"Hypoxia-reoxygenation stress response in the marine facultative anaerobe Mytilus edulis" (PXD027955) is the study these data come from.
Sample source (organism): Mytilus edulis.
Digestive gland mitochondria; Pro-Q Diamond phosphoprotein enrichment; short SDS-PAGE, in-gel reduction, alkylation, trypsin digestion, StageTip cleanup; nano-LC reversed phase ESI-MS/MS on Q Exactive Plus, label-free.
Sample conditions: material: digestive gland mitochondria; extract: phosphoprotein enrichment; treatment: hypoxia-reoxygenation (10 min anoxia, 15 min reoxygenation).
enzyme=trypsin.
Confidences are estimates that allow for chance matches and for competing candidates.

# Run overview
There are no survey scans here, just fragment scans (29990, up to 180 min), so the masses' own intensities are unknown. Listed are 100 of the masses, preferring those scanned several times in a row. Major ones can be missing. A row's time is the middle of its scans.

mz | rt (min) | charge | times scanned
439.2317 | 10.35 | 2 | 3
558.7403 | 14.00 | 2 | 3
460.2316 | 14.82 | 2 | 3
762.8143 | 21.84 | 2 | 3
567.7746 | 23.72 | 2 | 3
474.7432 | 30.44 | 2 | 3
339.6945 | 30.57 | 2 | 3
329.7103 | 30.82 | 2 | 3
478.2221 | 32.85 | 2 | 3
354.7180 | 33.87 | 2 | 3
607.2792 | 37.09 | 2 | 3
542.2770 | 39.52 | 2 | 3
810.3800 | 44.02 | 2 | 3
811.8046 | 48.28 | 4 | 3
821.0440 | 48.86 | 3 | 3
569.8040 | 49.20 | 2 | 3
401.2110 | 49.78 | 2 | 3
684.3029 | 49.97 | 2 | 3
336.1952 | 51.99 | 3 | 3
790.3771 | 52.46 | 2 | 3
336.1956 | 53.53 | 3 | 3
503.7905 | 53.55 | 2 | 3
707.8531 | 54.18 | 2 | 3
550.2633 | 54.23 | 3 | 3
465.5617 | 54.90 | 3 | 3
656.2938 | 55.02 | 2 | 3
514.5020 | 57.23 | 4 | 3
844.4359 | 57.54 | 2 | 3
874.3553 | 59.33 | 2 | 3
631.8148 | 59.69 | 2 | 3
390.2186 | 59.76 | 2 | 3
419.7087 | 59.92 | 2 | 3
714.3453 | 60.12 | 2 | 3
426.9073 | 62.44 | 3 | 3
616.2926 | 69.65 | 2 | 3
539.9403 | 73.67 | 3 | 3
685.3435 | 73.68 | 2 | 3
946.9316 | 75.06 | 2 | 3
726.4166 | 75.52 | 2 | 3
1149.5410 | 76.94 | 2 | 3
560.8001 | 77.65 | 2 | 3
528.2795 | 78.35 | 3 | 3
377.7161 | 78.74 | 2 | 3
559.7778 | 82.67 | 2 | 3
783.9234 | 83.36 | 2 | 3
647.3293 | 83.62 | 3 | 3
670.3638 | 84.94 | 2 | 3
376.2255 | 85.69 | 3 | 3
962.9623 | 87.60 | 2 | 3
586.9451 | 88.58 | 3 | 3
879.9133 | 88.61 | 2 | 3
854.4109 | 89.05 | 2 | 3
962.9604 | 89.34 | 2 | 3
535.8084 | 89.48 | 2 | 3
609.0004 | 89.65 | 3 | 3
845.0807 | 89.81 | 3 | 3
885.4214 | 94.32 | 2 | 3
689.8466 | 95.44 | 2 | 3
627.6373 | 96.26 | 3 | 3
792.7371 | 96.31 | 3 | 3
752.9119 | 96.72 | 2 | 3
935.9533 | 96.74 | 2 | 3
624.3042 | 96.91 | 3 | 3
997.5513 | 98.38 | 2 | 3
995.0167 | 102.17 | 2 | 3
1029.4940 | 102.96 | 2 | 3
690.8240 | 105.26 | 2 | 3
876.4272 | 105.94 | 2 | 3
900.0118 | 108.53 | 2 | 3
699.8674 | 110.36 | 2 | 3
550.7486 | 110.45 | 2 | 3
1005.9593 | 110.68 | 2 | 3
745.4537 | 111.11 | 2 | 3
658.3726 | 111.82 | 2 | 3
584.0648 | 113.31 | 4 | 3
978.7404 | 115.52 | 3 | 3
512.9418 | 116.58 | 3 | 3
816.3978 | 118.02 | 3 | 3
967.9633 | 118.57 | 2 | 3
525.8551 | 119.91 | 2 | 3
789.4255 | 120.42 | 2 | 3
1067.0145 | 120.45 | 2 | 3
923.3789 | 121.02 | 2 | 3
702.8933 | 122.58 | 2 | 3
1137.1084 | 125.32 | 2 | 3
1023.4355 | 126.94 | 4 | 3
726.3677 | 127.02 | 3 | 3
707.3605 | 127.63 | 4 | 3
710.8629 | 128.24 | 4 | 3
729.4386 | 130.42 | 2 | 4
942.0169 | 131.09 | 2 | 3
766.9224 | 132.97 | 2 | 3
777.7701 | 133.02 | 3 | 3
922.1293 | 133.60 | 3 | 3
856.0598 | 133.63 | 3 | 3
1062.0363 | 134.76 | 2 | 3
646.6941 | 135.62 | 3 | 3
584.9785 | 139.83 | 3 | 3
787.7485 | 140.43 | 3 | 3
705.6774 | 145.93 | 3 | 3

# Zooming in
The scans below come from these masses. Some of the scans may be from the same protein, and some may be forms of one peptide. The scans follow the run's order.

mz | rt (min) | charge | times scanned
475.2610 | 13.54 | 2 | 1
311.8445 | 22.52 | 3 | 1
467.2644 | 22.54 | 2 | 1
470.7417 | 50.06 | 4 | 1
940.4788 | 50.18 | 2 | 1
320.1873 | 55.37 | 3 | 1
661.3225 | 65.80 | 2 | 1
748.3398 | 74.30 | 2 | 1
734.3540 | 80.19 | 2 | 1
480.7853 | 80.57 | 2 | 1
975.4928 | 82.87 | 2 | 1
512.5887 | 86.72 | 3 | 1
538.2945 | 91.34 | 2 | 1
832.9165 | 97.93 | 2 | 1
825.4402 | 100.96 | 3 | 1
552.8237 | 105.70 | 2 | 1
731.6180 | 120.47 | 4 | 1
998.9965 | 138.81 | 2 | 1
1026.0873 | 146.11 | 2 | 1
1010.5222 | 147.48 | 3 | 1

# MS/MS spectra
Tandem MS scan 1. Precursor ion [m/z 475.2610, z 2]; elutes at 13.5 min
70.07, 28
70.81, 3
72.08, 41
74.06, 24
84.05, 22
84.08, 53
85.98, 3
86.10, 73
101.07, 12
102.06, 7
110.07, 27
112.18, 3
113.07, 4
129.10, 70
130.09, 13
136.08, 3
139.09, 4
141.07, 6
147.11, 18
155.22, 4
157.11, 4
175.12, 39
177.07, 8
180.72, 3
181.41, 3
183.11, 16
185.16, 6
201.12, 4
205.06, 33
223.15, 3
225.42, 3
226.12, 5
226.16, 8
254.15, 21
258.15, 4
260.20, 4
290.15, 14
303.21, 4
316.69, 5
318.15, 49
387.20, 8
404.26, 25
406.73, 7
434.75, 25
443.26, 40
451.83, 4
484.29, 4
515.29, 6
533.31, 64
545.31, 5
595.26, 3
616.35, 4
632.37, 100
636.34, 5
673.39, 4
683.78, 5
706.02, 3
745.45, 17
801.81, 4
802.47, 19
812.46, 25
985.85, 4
Peak identities: 175.12 = y_1 +R; 303.21 = y_2 +K; 404.26 = y_3 +T; 533.31 = y_4 +E; 632.37 = y_5 +V; 316.69 = y_5++; 745.45 = y_6 +L; 802.47 = y_7 +G; 205.06 = b_2 +M(+15.99)G; 318.15 = b_3 +L; 157.11 = y_1-H2O; 515.29 = y_4-H2O; 141.07 = b_2-CH4SO; 254.15 = b_3-CH4SO; 177.07 = a_2; 290.15 = a_3; 443.26 = p-CH4SO++; 72.08 = imm. V; 74.06 = imm. T; 84.05 = imm. E-H2O; 84.08 = imm. K-NH3; 86.10 = imm. L/I; 102.06 = imm. E
Sequences that fit:
  M(+15.99)GLVETKR 0.99
Source protein: AUH (MEDL_12430, A0A8S3QPT5)

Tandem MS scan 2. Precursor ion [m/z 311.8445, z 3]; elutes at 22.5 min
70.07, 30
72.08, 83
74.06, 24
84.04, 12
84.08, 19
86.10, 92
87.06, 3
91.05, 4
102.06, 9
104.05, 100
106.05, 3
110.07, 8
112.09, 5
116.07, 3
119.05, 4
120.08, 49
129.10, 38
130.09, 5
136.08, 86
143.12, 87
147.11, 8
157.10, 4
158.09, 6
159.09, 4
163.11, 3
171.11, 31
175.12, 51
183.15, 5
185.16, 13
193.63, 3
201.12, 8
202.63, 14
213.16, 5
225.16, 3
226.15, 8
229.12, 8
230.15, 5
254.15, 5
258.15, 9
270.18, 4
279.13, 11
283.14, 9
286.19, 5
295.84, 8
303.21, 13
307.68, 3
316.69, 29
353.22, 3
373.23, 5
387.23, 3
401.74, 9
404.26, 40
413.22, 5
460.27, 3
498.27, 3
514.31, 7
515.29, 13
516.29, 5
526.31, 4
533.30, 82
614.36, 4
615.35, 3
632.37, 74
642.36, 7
Against scan 1, this peptide measures about 16.00 Da lighter. Shared peaks include scan 1's y_1, y_2, y_3, y_4, y_5 and y_5++.
Peak identities: 175.12 = y_1 +R; 303.21 = y_2 +K; 404.26 = y_3 +T; 202.63 = y_3++; 533.30 = y_4 +E; 632.37 = y_5 +V; 316.69 = y_5++; 373.23 = y_6++ +L; 401.74 = y_7++ +G; 158.09 = y_1-NH3; 286.19 = y_2-NH3; 387.23 = y_3-NH3; 193.63 = y_3-H2O++; 515.29 = y_4-H2O; 258.15 = y_4-H2O++; 614.36 = y_5-H2O; 615.35 = y_5-NH3; 307.68 = y_5-H2O++; 143.12 = int GL-CO; 171.11 = int GL; 185.16 = int LV-CO; 201.12 = int VE-CO; 213.16 = int LV; 229.12 = int VE; 230.15 = int TK; 270.18 = int GLV; 72.08 = imm. V; 74.06 = imm. T; 84.04 = imm. E-H2O; 84.08 = imm. K-NH3; 86.10 = imm. L/I; 102.06 = imm. E; 104.05 = imm. M; 112.09 = imm. R-NH3
Sequences that fit:
  MGLVETKR 0.99
Source protein: AUH (MEDL_12430, A0A8S3QPT5)

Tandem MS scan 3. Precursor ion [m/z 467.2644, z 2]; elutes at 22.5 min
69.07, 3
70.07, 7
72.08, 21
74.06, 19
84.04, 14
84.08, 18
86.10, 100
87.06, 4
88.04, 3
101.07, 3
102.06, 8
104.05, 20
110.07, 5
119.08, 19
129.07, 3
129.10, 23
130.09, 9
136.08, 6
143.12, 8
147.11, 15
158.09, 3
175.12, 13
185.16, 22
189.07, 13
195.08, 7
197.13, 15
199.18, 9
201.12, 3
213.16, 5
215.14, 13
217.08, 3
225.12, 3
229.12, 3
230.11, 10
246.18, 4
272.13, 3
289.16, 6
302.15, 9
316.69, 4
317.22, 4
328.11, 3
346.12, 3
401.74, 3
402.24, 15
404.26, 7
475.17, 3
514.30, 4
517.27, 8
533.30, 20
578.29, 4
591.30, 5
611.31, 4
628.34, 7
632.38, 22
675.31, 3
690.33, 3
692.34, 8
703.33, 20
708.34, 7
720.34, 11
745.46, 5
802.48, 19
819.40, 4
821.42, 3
Same neutral mass as scan 2, at another charge and at about the same time. The peaks in common include that scan's y_1, y_3, y_4, y_5, y_5++ and y_7++.
Peak identities: 175.12 = y_1 +R; 404.26 = y_3 +TK; 533.30 = y_4 +E; 632.38 = y_5 +V; 316.69 = y_5++; 745.46 = y_6 +L; 802.48 = y_7 +G; 401.74 = y_7++; 189.07 = b_2 +MG; 302.15 = b_3 +L; 158.09 = y_1-NH3; 72.08 = imm. V; 74.06 = imm. T; 84.04 = imm. E-H2O; 84.08 = imm. K-NH3; 86.10 = imm. L/I; 102.06 = imm. E; 104.05 = imm. M
Sequences that fit:
  MGLVETKR 0.99
Source protein: AUH (MEDL_12430, A0A8S3QPT5)

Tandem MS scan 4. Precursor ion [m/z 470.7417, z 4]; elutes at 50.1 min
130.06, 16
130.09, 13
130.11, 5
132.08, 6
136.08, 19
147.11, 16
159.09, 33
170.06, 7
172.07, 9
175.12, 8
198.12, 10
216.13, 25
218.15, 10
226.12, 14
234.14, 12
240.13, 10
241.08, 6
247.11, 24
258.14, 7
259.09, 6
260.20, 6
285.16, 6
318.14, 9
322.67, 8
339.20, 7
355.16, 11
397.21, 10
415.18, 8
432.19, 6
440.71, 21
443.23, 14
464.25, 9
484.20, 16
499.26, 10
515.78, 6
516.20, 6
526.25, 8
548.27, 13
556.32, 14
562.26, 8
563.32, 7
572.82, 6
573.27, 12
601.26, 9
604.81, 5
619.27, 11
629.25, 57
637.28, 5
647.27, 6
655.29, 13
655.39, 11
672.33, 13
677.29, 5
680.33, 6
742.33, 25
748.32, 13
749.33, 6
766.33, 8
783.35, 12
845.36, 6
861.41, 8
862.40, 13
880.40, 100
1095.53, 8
Peak identities: 147.11 = y_1 +K; 234.14 = y_2 +S; 397.21 = y_3 +Y; 526.25 = y_4 +E; 655.29 = y_5 +E; 783.35 = y_6 +Q; 880.40 = y_7 +P; 440.71 = y_7++; 1095.53 = y_9 +SK; 548.27 = y_9++; 604.81 = y_10++ +I; 672.33 = b_5; 130.09 = y_1-NH3; 216.13 = y_2-H2O; 637.28 = y_5-H2O; 766.33 = y_6-NH3; 862.40 = y_7-H2O; 432.19 = y_7-NH3++; 339.20 = b_3-H2O; 198.12 = int PQ-CO; 226.12 = int PQ; 240.13 = int KE-H2O; 241.08 = int EE-H2O; 258.14 = int KE; 259.09 = int EE; 355.16 = int PQE; 484.20 = int PQEE; 573.27 = int KEEW; 647.27 = int PQEEY; 136.08 = imm. Y; 159.09 = imm. W
Sequences that fit:
  VKEEWISKPQEEYSK 0.99
Source protein: GPAT3_4 (MEDL_2351, A0A8S3PYT2)

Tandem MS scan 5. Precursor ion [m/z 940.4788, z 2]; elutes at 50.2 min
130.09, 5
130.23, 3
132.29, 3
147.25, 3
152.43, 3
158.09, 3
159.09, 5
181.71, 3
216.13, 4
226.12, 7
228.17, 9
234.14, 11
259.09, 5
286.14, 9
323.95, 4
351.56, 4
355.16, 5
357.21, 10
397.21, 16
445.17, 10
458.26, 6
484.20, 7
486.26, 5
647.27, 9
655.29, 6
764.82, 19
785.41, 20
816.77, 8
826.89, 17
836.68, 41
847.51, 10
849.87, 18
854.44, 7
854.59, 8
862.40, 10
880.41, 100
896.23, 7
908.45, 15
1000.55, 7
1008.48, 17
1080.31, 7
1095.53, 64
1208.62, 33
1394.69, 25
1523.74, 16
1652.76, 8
The same neutral mass as scan 4, at another charge and at about the same time. Recurring here: scan 4's y_2, y_3, y_5, y_7 and y_9.
Peak identities: 234.14 = y_2 +SK; 397.21 = y_3 +Y; 655.29 = y_5 +EE; 880.41 = y_7 +PQ; 1095.53 = y_9 +SK; 1208.62 = y_10 +I; 1394.69 = y_11 +W; 1523.74 = y_12 +E; 1652.76 = y_13 +E; 826.89 = y_13++; 228.17 = b_2 +VK; 357.21 = b_3 +E; 486.26 = b_4 +E; 785.41 = b_6 +WI; 1000.55 = b_8 +SK; 130.09 = y_1-NH3; 216.13 = y_2-H2O; 862.40 = y_7-H2O; 854.44 = b_7-H2O; 458.26 = a_4; 226.12 = int PQ; 259.09 = int EE; 355.16 = int PQE; 445.17 = int EEW; 484.20 = int PQEE; 647.27 = int PQEEY; 159.09 = imm. W
Sequences that fit:
  VKEEWISKPQEEYSK 0.99
Source protein: GPAT3_4 (MEDL_2351, A0A8S3PYT2)

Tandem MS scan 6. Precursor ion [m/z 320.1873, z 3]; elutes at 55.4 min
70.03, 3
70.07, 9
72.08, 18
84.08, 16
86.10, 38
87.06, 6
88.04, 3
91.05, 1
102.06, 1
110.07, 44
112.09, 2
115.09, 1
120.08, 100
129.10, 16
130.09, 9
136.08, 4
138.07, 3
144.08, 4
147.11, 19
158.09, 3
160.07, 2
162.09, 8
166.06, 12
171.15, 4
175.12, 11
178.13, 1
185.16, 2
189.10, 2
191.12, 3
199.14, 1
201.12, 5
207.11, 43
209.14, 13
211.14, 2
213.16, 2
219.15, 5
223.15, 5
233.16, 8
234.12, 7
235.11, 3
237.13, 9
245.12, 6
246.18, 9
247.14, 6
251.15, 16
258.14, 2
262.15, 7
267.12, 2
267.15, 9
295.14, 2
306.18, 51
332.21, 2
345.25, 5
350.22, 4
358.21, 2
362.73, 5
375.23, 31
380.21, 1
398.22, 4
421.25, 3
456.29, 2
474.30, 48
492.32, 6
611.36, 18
Peak identities: 175.12 = y_1 +R; 262.15 = y_2 +S; 375.23 = y_3 +L; 474.30 = y_4 +V; 611.36 = y_5 +H; 306.18 = y_5++; 362.73 = y_6++ +I; 235.11 = b_2 +SF; 158.09 = y_1-NH3; 245.12 = y_2-NH3; 358.21 = y_3-NH3; 456.29 = y_4-H2O; 234.12 = b_4-H2O++; 207.11 = a_2; 185.16 = int VL-CO; 201.12 = int LS; 209.14 = int HV-CO; 213.16 = int VL; 223.15 = int IH-CO; 237.13 = int HV; 251.15 = int IH; 350.22 = int IHV; 398.22 = int FIH; 72.08 = imm. V; 86.10 = imm. L/I; 110.07 = imm. H; 112.09 = imm. R-NH3; 120.08 = imm. F
Sequences that fit:
  SFIHVLSR 0.99
Source protein: Uncharacterized protein (MEDL_43342, A0A8S3T9G0)

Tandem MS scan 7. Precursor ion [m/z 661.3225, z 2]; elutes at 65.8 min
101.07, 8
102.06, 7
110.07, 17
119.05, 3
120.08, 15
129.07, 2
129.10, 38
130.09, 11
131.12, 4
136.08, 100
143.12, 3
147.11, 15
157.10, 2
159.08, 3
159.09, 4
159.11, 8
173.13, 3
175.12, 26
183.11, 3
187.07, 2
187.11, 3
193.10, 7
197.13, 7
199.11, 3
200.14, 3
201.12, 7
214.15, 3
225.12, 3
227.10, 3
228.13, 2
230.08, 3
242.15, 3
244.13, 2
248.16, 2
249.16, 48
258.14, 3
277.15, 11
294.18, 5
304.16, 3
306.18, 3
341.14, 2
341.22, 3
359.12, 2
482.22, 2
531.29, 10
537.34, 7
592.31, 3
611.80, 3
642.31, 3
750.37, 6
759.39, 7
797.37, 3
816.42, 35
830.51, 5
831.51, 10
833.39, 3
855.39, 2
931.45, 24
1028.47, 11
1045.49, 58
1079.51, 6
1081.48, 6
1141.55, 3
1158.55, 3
Peak identities: 175.12 = y_1 +R; 304.16 = y_2 +E; 531.29 = y_4 +NI; 759.39 = y_6 +VE; 816.42 = y_7 +G; 931.45 = y_8 +D; 1045.49 = y_9 +N; 277.15 = b_2 +YL; 642.31 = y_5-H2O; 1028.47 = y_9-NH3; 1141.55 = y_10-NH3; 249.16 = a_2; 129.10 = int GV-CO; 157.10 = int GV; 200.14 = int LN-CO; 228.13 = int LN; 230.08 = int ND; 102.06 = imm. E; 136.08 = imm. Y
Sequences that fit:
  YLNDGVENIER 0.99
Source protein: PROM1 (MEDL_7441, A0A8S3QEW4)

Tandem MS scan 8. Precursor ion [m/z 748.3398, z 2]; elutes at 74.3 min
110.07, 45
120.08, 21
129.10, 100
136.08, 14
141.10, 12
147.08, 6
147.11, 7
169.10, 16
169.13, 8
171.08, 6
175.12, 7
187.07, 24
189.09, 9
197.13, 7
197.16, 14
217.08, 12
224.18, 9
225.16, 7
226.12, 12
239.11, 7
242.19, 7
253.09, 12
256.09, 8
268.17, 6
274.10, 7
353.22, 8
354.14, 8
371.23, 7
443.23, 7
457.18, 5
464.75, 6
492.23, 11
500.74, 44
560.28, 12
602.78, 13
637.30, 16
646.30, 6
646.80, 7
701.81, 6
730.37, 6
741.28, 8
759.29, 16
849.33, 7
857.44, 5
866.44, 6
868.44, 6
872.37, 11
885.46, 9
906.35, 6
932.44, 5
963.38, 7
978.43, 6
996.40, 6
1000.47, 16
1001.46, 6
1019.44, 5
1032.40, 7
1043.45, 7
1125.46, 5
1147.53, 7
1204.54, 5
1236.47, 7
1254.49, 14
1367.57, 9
Peak identities: 849.33 = y_8; 996.40 = y_9 +F; 1125.46 = y_10 +E; 1254.49 = y_11 +E; 1367.57 = y_12 +L; 242.19 = b_2 +KL; 371.23 = b_3 +E; 443.23 = b_7++; 1000.47 = b_8 +D; 500.74 = b_8++; 1147.53 = b_9 +F; 602.78 = b_10++ +G; 646.30 = b_11++ +S; 187.07 = y_2-H2O; 274.10 = y_3-H2O; 1236.47 = y_11-H2O; 224.18 = b_2-H2O; 225.16 = b_2-NH3; 353.22 = b_3-H2O; 730.37 = b_6-H2O; 492.23 = b_8-NH3++; 637.30 = b_11-H2O++; 701.81 = b_12-H2O++; 189.09 = int SE-CO; 217.08 = int SE; 239.11 = int TH; 253.09 = int HD; 354.14 = int THD; 457.18 = int HDFG; 110.07 = imm. H; 120.08 = imm. F; 646.80 = b_11++ isotope
Sequences that fit:
  KLEEFTHDFGSEG 0.99
Source protein: Protein BUD31 homolog (MEDL_59786, A0A8S3UZL6)

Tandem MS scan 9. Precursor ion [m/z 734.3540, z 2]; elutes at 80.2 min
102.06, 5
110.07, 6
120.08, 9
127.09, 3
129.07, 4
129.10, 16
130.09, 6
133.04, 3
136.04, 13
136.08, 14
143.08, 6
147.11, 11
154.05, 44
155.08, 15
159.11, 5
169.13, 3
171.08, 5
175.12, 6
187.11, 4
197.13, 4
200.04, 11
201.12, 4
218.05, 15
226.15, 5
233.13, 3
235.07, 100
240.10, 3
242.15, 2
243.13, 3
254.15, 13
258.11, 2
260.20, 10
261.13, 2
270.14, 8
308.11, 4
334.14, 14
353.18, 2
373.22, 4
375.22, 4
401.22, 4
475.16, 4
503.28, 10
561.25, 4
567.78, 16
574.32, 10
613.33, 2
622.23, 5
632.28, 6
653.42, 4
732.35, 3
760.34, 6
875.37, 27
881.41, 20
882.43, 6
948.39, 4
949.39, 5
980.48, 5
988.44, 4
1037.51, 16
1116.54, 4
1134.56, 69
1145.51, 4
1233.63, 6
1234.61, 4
Peak identities: 147.11 = y_1 +K; 260.20 = y_2 +L; 375.22 = y_3 +D; 503.28 = y_5 +GA; 574.32 = y_6 +A; 881.41 = y_8 +FC(+57.02); 980.48 = y_9 +V; 1037.51 = y_10 +G; 1134.56 = y_11 +P; 567.78 = y_11++; 1233.63 = y_12 +V; 235.07 = b_2 +SM(+15.99); 334.14 = b_3 +V; 129.10 = y_1-H2O; 130.09 = y_1-NH3; 1116.54 = y_11-H2O; 171.08 = b_2-CH4SO; 270.14 = b_3-CH4SO; 127.09 = int PG-CO; 129.07 = int AG; 155.08 = int PG; 169.13 = int VP-CO; 197.13 = int VP; 254.15 = int VPG; 308.11 = int FC(+57.02); 401.22 = int PGVF; 561.25 = int PGVFC(+57.02); 632.28 = int PGVFC(+57.02)A; 120.08 = imm. F; 133.04 = imm. C(cam)
Sequences that fit:
  SM(+15.99)VPGVFC(+57.02)AGADLK 0.99
Source protein: AUH (MEDL_12430, A0A8S3QPT5)

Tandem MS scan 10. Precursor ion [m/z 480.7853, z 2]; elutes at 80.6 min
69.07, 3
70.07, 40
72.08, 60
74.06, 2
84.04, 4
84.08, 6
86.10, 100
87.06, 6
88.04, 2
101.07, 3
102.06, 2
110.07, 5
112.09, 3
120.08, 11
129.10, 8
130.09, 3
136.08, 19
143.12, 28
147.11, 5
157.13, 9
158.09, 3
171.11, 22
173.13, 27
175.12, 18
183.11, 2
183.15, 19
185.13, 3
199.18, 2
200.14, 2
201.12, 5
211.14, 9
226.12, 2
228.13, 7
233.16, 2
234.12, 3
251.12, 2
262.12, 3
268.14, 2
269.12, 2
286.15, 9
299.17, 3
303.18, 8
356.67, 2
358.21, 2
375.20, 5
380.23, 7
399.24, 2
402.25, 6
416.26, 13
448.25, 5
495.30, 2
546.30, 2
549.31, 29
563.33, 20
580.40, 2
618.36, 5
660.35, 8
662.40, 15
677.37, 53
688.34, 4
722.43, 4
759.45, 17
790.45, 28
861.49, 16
Peak identities: 175.12 = y_1 +R; 303.18 = y_2 +Q; 402.25 = y_3 +V; 549.31 = y_4 +F; 662.40 = y_5 +L; 759.45 = y_6 +P; 380.23 = y_6++; 201.12 = b_2 +SL; 158.09 = y_1-NH3; 286.15 = y_2-NH3; 183.11 = b_2-H2O; 173.13 = a_2; 183.15 = int LP-CO; 200.14 = int VQ-CO; 211.14 = int LP; 228.13 = int VQ; 358.21 = int PLF; 375.20 = int FVQ; 70.07 = imm. P; 72.08 = imm. V; 84.04 = imm. Q-NH3; 86.10 = imm. L/I; 101.07 = imm. Q; 112.09 = imm. R-NH3; 120.08 = imm. F
Sequences that fit:
  SLPLFVQR selected as M+1 0.90
Source protein: EMC1 (MEDL_25036, A0A8S3RR53)

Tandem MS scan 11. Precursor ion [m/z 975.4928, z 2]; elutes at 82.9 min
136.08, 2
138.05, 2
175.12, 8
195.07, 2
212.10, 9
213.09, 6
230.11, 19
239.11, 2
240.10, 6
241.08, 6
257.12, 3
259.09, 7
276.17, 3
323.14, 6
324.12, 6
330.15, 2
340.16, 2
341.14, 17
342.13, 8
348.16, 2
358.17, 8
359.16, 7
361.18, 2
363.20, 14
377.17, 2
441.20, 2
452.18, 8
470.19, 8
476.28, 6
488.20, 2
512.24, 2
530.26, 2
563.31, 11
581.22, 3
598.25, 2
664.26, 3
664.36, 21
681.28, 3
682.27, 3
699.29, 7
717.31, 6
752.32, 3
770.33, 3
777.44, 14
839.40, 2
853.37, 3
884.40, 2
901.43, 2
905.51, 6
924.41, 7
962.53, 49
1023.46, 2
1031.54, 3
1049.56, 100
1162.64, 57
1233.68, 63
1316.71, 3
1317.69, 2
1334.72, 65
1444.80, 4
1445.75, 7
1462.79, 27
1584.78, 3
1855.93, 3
Peak identities: 175.12 = y_1 +R; 276.17 = y_2 +T; 363.20 = y_3 +S; 476.28 = y_4 +L; 563.31 = y_5 +S; 664.36 = y_6 +T; 777.44 = y_7 +I; 905.51 = y_8 +Q; 962.53 = y_9 +G; 1049.56 = y_10 +S; 1162.64 = y_11 +L; 1233.68 = y_12 +A; 1334.72 = y_13 +T; 1462.79 = y_14 +Q; 259.09 = b_2 +EE; 488.20 = b_4 +TQ; 901.43 = b_8; 1031.54 = y_10-H2O; 1316.71 = y_13-H2O; 1317.69 = y_13-NH3; 1445.75 = y_14-NH3; 241.08 = b_2-H2O; 342.13 = b_3-H2O; 470.19 = b_4-H2O; 598.25 = b_5-H2O; 699.29 = b_6-H2O; 770.33 = b_7-H2O; 884.40 = b_8-NH3; 212.10 = int TQ-H2O; 230.11 = int TQ; 257.12 = int QQ; 340.16 = int TQQ-H2O; 341.14 = int ETQ-H2O; 358.17 = int TQQ; 359.16 = int ETQ
Sequences that fit:
  EETQQTALSGQITSLSTR 0.99
Source protein: T-complex protein 11 X-linked protein 1 (MEDL_66612, A0A8S3VCE6)

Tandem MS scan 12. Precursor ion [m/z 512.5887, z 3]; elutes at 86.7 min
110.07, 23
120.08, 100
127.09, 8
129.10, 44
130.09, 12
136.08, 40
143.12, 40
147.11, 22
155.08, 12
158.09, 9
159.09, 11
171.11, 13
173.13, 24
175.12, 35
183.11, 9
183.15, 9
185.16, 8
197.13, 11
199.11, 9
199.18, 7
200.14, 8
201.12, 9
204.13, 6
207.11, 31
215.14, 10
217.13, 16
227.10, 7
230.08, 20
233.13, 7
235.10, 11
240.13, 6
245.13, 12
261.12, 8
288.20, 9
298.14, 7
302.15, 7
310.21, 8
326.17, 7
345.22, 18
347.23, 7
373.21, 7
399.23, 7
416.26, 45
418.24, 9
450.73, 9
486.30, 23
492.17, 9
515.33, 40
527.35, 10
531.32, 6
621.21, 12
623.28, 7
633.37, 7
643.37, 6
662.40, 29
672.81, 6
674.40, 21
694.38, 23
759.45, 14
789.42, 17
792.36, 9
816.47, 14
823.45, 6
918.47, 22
Peak identities: 175.12 = y_1 +R; 288.20 = y_2 +L; 345.22 = y_3 +G; 416.26 = y_4 +A; 515.33 = y_5 +V; 662.40 = y_6 +F; 759.45 = y_7 +P; 816.47 = y_8 +G; 492.17 = b_4; 621.21 = b_5 +E; 158.09 = y_1-NH3; 399.23 = y_4-NH3; 302.15 = int GPF; 120.08 = imm. F
Sequences that fit:
  M(+15.99)TNEEVGPFVAGLR 0.99
Source protein: AUH (MEDL_12430, A0A8S3QPT5)

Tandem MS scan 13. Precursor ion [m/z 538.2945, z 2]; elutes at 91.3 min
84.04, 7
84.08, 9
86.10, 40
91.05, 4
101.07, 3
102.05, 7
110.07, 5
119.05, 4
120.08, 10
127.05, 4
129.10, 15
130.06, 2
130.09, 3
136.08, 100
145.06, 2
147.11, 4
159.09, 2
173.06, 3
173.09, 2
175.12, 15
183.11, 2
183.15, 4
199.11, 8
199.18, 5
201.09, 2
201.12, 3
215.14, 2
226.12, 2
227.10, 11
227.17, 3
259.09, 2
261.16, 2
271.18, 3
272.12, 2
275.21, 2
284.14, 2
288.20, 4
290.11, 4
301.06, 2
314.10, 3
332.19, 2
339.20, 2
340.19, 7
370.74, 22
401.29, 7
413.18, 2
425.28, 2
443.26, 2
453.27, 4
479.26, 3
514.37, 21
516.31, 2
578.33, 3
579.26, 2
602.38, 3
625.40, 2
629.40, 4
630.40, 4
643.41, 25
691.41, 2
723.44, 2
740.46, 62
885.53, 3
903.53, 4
Peak identities: 175.12 = y_1 +R; 288.20 = y_2 +I; 401.29 = y_3 +L; 514.37 = y_4 +L; 643.41 = y_5 +E; 740.46 = y_6 +P; 370.74 = y_6++; 903.53 = y_7 +Y; 173.06 = b_2 +GD; 271.18 = y_2-NH3; 625.40 = y_5-H2O; 723.44 = y_6-NH3; 443.26 = y_7-H2O++; 145.06 = a_2; 199.11 = int PE-CO; 199.18 = int LL-CO; 227.10 = int PE; 227.17 = int LL; 340.19 = int PEL; 453.27 = int PELL; 84.04 = imm. E-H2O; 86.10 = imm. L/I; 102.05 = imm. E; 136.08 = imm. Y
Sequences that fit:
  GDYPELLIR 0.99
Source protein: EMC1 (MEDL_25036, A0A8S3RR53)

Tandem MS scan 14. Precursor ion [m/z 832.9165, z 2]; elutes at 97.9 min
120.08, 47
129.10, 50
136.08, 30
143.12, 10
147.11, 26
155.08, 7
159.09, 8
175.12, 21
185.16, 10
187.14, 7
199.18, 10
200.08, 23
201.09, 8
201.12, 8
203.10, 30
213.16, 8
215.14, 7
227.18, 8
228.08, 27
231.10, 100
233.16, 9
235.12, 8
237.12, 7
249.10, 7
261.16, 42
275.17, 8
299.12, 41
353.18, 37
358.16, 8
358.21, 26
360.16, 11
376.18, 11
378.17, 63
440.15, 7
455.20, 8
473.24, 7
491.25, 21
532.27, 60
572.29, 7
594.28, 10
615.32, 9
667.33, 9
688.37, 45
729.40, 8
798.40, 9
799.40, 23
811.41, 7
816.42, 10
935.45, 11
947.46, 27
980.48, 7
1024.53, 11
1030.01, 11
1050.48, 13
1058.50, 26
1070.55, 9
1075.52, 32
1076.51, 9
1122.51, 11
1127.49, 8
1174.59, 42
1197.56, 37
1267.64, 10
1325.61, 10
Peak identities: 147.11 = y_1 +K; 261.16 = y_2 +N; 376.18 = y_3 +D; 532.27 = y_5 +GV; 688.37 = y_7 +GV; 816.42 = y_8 +Q; 947.46 = y_9 +M; 1075.52 = y_10 +Q; 1174.59 = y_11 +V; 231.10 = b_2 +TE; 378.17 = b_3 +F; 491.25 = b_4 +L; 129.10 = y_1-H2O; 798.40 = y_8-H2O; 799.40 = y_8-NH3; 1058.50 = y_10-NH3; 360.16 = b_3-H2O; 473.24 = b_4-H2O; 203.10 = a_2; 185.16 = int LV-CO; 213.16 = int LV; 120.08 = imm. F
Sequences that fit:
  TEFLVQMQGVGVDNK 0.99
Source protein: Protein BUD31 homolog (MEDL_59786, A0A8S3UZL6)

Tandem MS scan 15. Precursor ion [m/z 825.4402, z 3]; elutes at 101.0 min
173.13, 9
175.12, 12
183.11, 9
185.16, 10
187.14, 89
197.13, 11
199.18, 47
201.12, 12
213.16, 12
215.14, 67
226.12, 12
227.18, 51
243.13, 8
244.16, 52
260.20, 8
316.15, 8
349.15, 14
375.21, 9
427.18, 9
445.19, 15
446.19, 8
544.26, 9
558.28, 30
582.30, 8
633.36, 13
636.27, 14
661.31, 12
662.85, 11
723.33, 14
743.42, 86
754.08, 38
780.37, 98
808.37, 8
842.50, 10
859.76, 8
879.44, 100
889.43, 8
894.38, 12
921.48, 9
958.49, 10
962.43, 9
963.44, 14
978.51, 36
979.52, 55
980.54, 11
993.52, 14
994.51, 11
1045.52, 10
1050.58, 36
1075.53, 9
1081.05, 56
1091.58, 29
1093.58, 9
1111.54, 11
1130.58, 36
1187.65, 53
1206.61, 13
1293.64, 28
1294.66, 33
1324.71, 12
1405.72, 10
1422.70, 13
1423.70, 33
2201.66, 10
Peak identities: 175.12 = y_1 +R; 743.42 = y_6; 842.50 = y_7 +V; 1050.58 = y_9 +AH; 1187.65 = y_10 +H; 1324.71 = y_11 +H; 662.85 = y_11++; 958.49 = y_16++; 1081.05 = y_19++ +GST; 1130.58 = y_20++ +V; 215.14 = b_2 +TL; 197.13 = b_2-H2O; 187.14 = a_2
Sequences that fit:
  TLVGSTSDYILHHAHVPVVIC(+57.02)R 0.90
Source protein: UspA domain-containing protein (MEDL_14601, A0A8S3QVS7)

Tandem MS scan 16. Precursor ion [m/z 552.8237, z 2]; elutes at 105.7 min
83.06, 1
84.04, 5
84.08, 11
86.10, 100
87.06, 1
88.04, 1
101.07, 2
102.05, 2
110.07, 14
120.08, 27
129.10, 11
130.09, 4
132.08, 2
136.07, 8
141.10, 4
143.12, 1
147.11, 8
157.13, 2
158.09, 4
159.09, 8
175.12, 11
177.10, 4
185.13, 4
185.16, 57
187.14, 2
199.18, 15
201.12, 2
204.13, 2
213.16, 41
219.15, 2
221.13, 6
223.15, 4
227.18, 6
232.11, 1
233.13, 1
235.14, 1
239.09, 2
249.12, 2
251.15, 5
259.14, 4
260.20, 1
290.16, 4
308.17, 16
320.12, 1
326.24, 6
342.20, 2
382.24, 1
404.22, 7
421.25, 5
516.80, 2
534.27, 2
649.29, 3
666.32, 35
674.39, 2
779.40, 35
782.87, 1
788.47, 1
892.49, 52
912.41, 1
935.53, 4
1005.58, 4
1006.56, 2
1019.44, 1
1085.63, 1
Peak identities: 175.12 = y_1 +R; 404.22 = y_4 +GAT; 666.32 = y_6 +DF; 779.40 = y_7 +L; 892.49 = y_8 +L; 213.16 = b_2 +VI; 326.24 = b_3 +L; 158.09 = y_1-NH3; 259.14 = y_2-NH3; 534.27 = y_5-NH3; 649.29 = y_6-NH3; 185.16 = a_2; 199.18 = int IL-CO; 227.18 = int IL; 320.12 = int DFG; 86.10 = imm. L/I; 88.04 = imm. D; 120.08 = imm. F
Sequences that fit:
  VILLDFGATR 0.99
Source protein: ADCK (MEDL_39366, A0A8S3T782)

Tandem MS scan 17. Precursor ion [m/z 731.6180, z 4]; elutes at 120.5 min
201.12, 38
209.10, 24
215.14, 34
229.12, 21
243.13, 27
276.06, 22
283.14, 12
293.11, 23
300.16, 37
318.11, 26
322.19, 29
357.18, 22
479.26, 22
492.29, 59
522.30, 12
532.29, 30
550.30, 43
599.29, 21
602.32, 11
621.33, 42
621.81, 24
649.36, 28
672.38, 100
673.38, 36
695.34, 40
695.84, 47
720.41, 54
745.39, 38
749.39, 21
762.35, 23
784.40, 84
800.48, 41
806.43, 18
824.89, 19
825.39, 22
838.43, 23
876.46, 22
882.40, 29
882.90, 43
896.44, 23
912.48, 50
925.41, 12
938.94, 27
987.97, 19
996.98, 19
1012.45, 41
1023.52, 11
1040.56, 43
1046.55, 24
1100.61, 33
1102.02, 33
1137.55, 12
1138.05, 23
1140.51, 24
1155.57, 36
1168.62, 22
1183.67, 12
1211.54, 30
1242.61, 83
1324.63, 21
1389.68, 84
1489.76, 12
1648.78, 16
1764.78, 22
Peak identities: 322.19 = y_2 +FR; 492.29 = y_4 +GI; 621.33 = y_5 +E; 784.40 = y_6 +Y; 912.48 = y_7 +K; 1040.56 = y_8 +Q; 1155.57 = y_9 +D; 1242.61 = y_10 +S; 621.81 = y_10++; 1389.68 = y_11 +F; 695.34 = y_11++; 1648.78 = y_13 +C(+57.02)V; 824.89 = y_13++; 882.40 = y_14++ +D; 938.94 = y_15++ +L; 1102.02 = y_18++ +PTQ; 1137.55 = y_19++ +A; 300.16 = b_3 +GIE; 649.36 = b_6 +VIH; 720.41 = b_7 +A; 1046.55 = b_10 +PTQ; 1023.52 = y_8-NH3; 996.98 = b_18-H2O++; 201.12 = int EV-CO; 209.10 = int HA; 215.14 = int IE-CO; 229.12 = int EV; 243.13 = int IE; 276.06 = int DC(+57.02); 293.11 = int YE; 357.18 = int QLD; 479.26 = int EVIH; 695.84 = y_11++ isotope; 825.39 = y_13++ isotope; 882.90 = y_14++ isotope; 1138.05 = y_19++ isotope
Sequences that fit:
  GIEVIHAPTQLDC(+57.02)VFSDQKYEGIFR selected as M+1 0.99
Source protein: Acetyl-CoA hydrolase/transferase N-terminal domain-containing protein (MEDL_43180, A0A8S3T9Y1)

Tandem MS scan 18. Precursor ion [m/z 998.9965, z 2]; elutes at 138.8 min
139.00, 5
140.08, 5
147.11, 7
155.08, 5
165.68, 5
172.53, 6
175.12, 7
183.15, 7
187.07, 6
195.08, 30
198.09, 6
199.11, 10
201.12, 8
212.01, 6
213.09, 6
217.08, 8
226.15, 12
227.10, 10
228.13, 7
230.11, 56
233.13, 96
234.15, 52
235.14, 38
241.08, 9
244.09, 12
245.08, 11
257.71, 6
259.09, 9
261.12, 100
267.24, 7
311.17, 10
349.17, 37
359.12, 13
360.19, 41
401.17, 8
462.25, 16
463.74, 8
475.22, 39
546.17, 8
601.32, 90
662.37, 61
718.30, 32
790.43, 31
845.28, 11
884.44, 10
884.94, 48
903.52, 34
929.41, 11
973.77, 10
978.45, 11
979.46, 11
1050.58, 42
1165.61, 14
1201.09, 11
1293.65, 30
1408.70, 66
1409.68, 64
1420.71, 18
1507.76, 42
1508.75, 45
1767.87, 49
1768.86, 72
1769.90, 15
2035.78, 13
Peak identities: 147.11 = y_1 +K; 234.15 = y_2 +S; 349.17 = y_3 +D; 462.25 = y_4 +I; 662.37 = y_6 +SL; 790.43 = y_7 +Q; 903.52 = y_8 +L; 1050.58 = y_9 +F; 1165.61 = y_10 +D; 1293.65 = y_11 +Q; 1408.70 = y_12 +D; 1507.76 = y_13 +V; 1767.87 = y_15 +PY; 884.44 = y_15++; 230.11 = b_2 +TQ; 213.09 = b_2-NH3; 359.12 = int DQD; 360.19 = int PYV; 475.22 = int PYVD; 718.30 = int PYVDQD; 1508.75 = y_13 isotope; 1768.86 = y_15 isotope
Sequences that fit:
  TQPYVDQDFLQSLIDSK 0.99
Source protein: Uncharacterized protein (MEDL_43342, A0A8S3T9G0)

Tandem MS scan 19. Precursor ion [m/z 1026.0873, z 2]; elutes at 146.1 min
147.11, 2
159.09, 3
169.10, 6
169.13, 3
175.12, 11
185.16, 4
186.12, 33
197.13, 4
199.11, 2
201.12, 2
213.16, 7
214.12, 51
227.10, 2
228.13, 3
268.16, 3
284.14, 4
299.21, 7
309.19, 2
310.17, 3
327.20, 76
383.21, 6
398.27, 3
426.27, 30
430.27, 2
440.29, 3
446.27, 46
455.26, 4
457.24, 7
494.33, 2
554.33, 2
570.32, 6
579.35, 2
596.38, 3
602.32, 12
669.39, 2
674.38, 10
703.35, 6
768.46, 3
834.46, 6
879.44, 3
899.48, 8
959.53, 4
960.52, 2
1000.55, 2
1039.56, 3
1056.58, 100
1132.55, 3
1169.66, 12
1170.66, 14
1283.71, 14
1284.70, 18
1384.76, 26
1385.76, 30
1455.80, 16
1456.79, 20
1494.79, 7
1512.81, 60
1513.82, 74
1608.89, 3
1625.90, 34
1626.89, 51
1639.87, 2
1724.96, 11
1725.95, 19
Peak identities: 175.12 = y_1 +R; 446.27 = y_4 +SAI; 674.38 = y_6 +LD; 959.53 = y_8 +WV; 1056.58 = y_9 +P; 1169.66 = y_10 +I; 1283.71 = y_11 +N; 1384.76 = y_12 +T; 1455.80 = y_13 +A; 1512.81 = y_14 +G; 1625.90 = y_15 +L; 1724.96 = y_16 +V; 214.12 = b_2 +NV; 327.20 = b_3 +L; 426.27 = b_4 +V; 596.38 = b_6 +LG; 768.46 = b_8 +AT; 1039.56 = y_9-NH3; 1494.79 = y_14-H2O; 309.19 = b_3-H2O; 310.17 = b_3-NH3; 579.35 = b_6-NH3; 186.12 = a_2; 299.21 = a_3; 398.27 = a_4; 185.16 = int VL-CO; 213.16 = int VL; 228.13 = int NI; 284.14 = int PW; 383.21 = int PWV; 159.09 = imm. W; 1170.66 = y_10 isotope; 1385.76 = y_12 isotope; 1513.82 = y_14 isotope; 1626.89 = y_15 isotope; 1725.95 = y_16 isotope
Sequences that fit:
  NVLVLGATNIPWVLDSAIR 0.99
Source protein: Protein BUD31 homolog (MEDL_59786, A0A8S3UZL6)

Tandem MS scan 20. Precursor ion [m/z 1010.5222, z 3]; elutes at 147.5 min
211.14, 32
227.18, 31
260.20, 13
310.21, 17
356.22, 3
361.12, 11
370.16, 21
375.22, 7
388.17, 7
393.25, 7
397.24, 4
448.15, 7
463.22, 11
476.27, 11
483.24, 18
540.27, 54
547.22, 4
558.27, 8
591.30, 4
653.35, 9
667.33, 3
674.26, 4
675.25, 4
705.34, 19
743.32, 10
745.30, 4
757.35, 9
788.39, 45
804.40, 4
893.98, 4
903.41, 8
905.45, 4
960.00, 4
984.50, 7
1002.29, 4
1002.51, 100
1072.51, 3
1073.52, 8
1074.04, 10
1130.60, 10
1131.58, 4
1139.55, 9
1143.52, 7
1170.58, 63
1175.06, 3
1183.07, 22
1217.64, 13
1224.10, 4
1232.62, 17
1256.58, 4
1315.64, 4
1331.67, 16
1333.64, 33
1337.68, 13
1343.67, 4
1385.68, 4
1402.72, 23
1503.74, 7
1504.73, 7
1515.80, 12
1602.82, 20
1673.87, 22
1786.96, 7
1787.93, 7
Peak identities: 260.20 = y_2 +LK; 375.22 = y_3 +D; 476.27 = y_4 +T; 591.30 = y_5 +D; 705.34 = y_6 +N; 804.40 = y_7 +V; 905.45 = y_8 +T; 1002.51 = y_9 +P; 1130.60 = y_10 +K; 1217.64 = y_11 +S; 1331.67 = y_12 +N; 1402.72 = y_13 +A; 1515.80 = y_14 +L; 1602.82 = y_15 +S; 1673.87 = y_16 +A; 1786.96 = y_17 +L; 893.98 = y_17++; 1074.04 = y_20++ +NDM; 1139.55 = y_21++ +M; 1183.07 = y_22++ +S; 1232.62 = y_23++ +V; 1337.68 = y_25++ +PI; 227.18 = b_2 +LL; 356.22 = b_3 +E; 1385.68 = b_26++; 984.50 = y_9-H2O; 1224.10 = y_23-NH3++; 211.14 = int PI; 310.21 = int PIV; 361.12 = int MND; 397.24 = int PIVS; 448.15 = int SMND
Sequences that fit:
  LLEPIVSMNDMLASLANSKPTVNDTDLK 0.99
Source protein: Protein BUD31 homolog (MEDL_59786, A0A8S3UZL6)

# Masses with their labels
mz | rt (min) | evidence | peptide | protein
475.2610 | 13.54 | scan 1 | M(+15.99)GLVETKR | AUH (A0A8S3QPT5)
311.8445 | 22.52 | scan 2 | MGLVETKR | AUH (A0A8S3QPT5)
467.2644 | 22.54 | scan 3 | MGLVETKR | AUH (A0A8S3QPT5)
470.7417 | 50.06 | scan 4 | VKEEWISKPQEEYSK | GPAT3_4 (A0A8S3PYT2)
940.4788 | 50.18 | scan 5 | VKEEWISKPQEEYSK | GPAT3_4 (A0A8S3PYT2)
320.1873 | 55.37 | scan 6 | SFIHVLSR | Uncharacterized protein (A0A8S3T9G0)
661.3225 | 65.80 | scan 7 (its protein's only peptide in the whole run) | YLNDGVENIER | PROM1 (A0A8S3QEW4) (rests on one peptide)
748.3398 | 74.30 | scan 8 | KLEEFTHDFGSEG | Protein BUD31 homolog (A0A8S3UZL6)
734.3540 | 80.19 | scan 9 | SM(+15.99)VPGVFC(+57.02)AGADLK | AUH (A0A8S3QPT5)
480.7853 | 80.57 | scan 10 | SLPLFVQR selected as M+1 | EMC1 (A0A8S3RR53)
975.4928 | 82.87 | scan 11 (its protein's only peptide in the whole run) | EETQQTALSGQITSLSTR | T-complex protein 11 X-linked protein 1 (A0A8S3VCE6) (rests on one peptide)
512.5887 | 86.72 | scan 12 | M(+15.99)TNEEVGPFVAGLR | AUH (A0A8S3QPT5)
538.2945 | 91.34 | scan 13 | GDYPELLIR | EMC1 (A0A8S3RR53)
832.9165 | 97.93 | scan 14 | TEFLVQMQGVGVDNK | Protein BUD31 homolog (A0A8S3UZL6)
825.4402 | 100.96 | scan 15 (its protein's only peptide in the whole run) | TLVGSTSDYILHHAHVPVVIC(+57.02)R | UspA domain-containing protein (A0A8S3QVS7) (rests on one peptide)
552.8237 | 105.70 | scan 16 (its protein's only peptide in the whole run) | VILLDFGATR | ADCK (A0A8S3T782) (rests on one peptide)
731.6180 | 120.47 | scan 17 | GIEVIHAPTQLDC(+57.02)VFSDQKYEGIFR selected as M+1 | Acetyl-CoA hydrolase/transferase N-terminal domain-containing protein (A0A8S3T9Y1)
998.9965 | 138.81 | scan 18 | TQPYVDQDFLQSLIDSK | Uncharacterized protein (A0A8S3T9G0)
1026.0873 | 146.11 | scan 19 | NVLVLGATNIPWVLDSAIR | Protein BUD31 homolog (A0A8S3UZL6)
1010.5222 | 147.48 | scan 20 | LLEPIVSMNDMLASLANSKPTVNDTDLK | Protein BUD31 homolog (A0A8S3UZL6)

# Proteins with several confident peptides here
- Scans 1, 2, 3, 9 and 12: 3 peptides of AUH (MEDL_12430, A0A8S3QPT5). These scans cover residues 171-184, 189-202 and 245-252 of its 362 residues.
- Scans 6 and 18: 2 peptides of Uncharacterized protein (MEDL_43342, A0A8S3T9G0). These scans cover residues 35-42 and 86-102 of its 356 residues.
- Scans 8, 14, 19 and 20: 4 peptides of Protein BUD31 homolog (MEDL_59786, A0A8S3UZL6). These scans cover residues 253-286 and 401-441 of its 441 residues.
- Scans 10 and 13: 2 peptides of EMC1 (MEDL_25036, A0A8S3RR53). These scans cover residues 241-249 and 525-532 of its 1463 residues.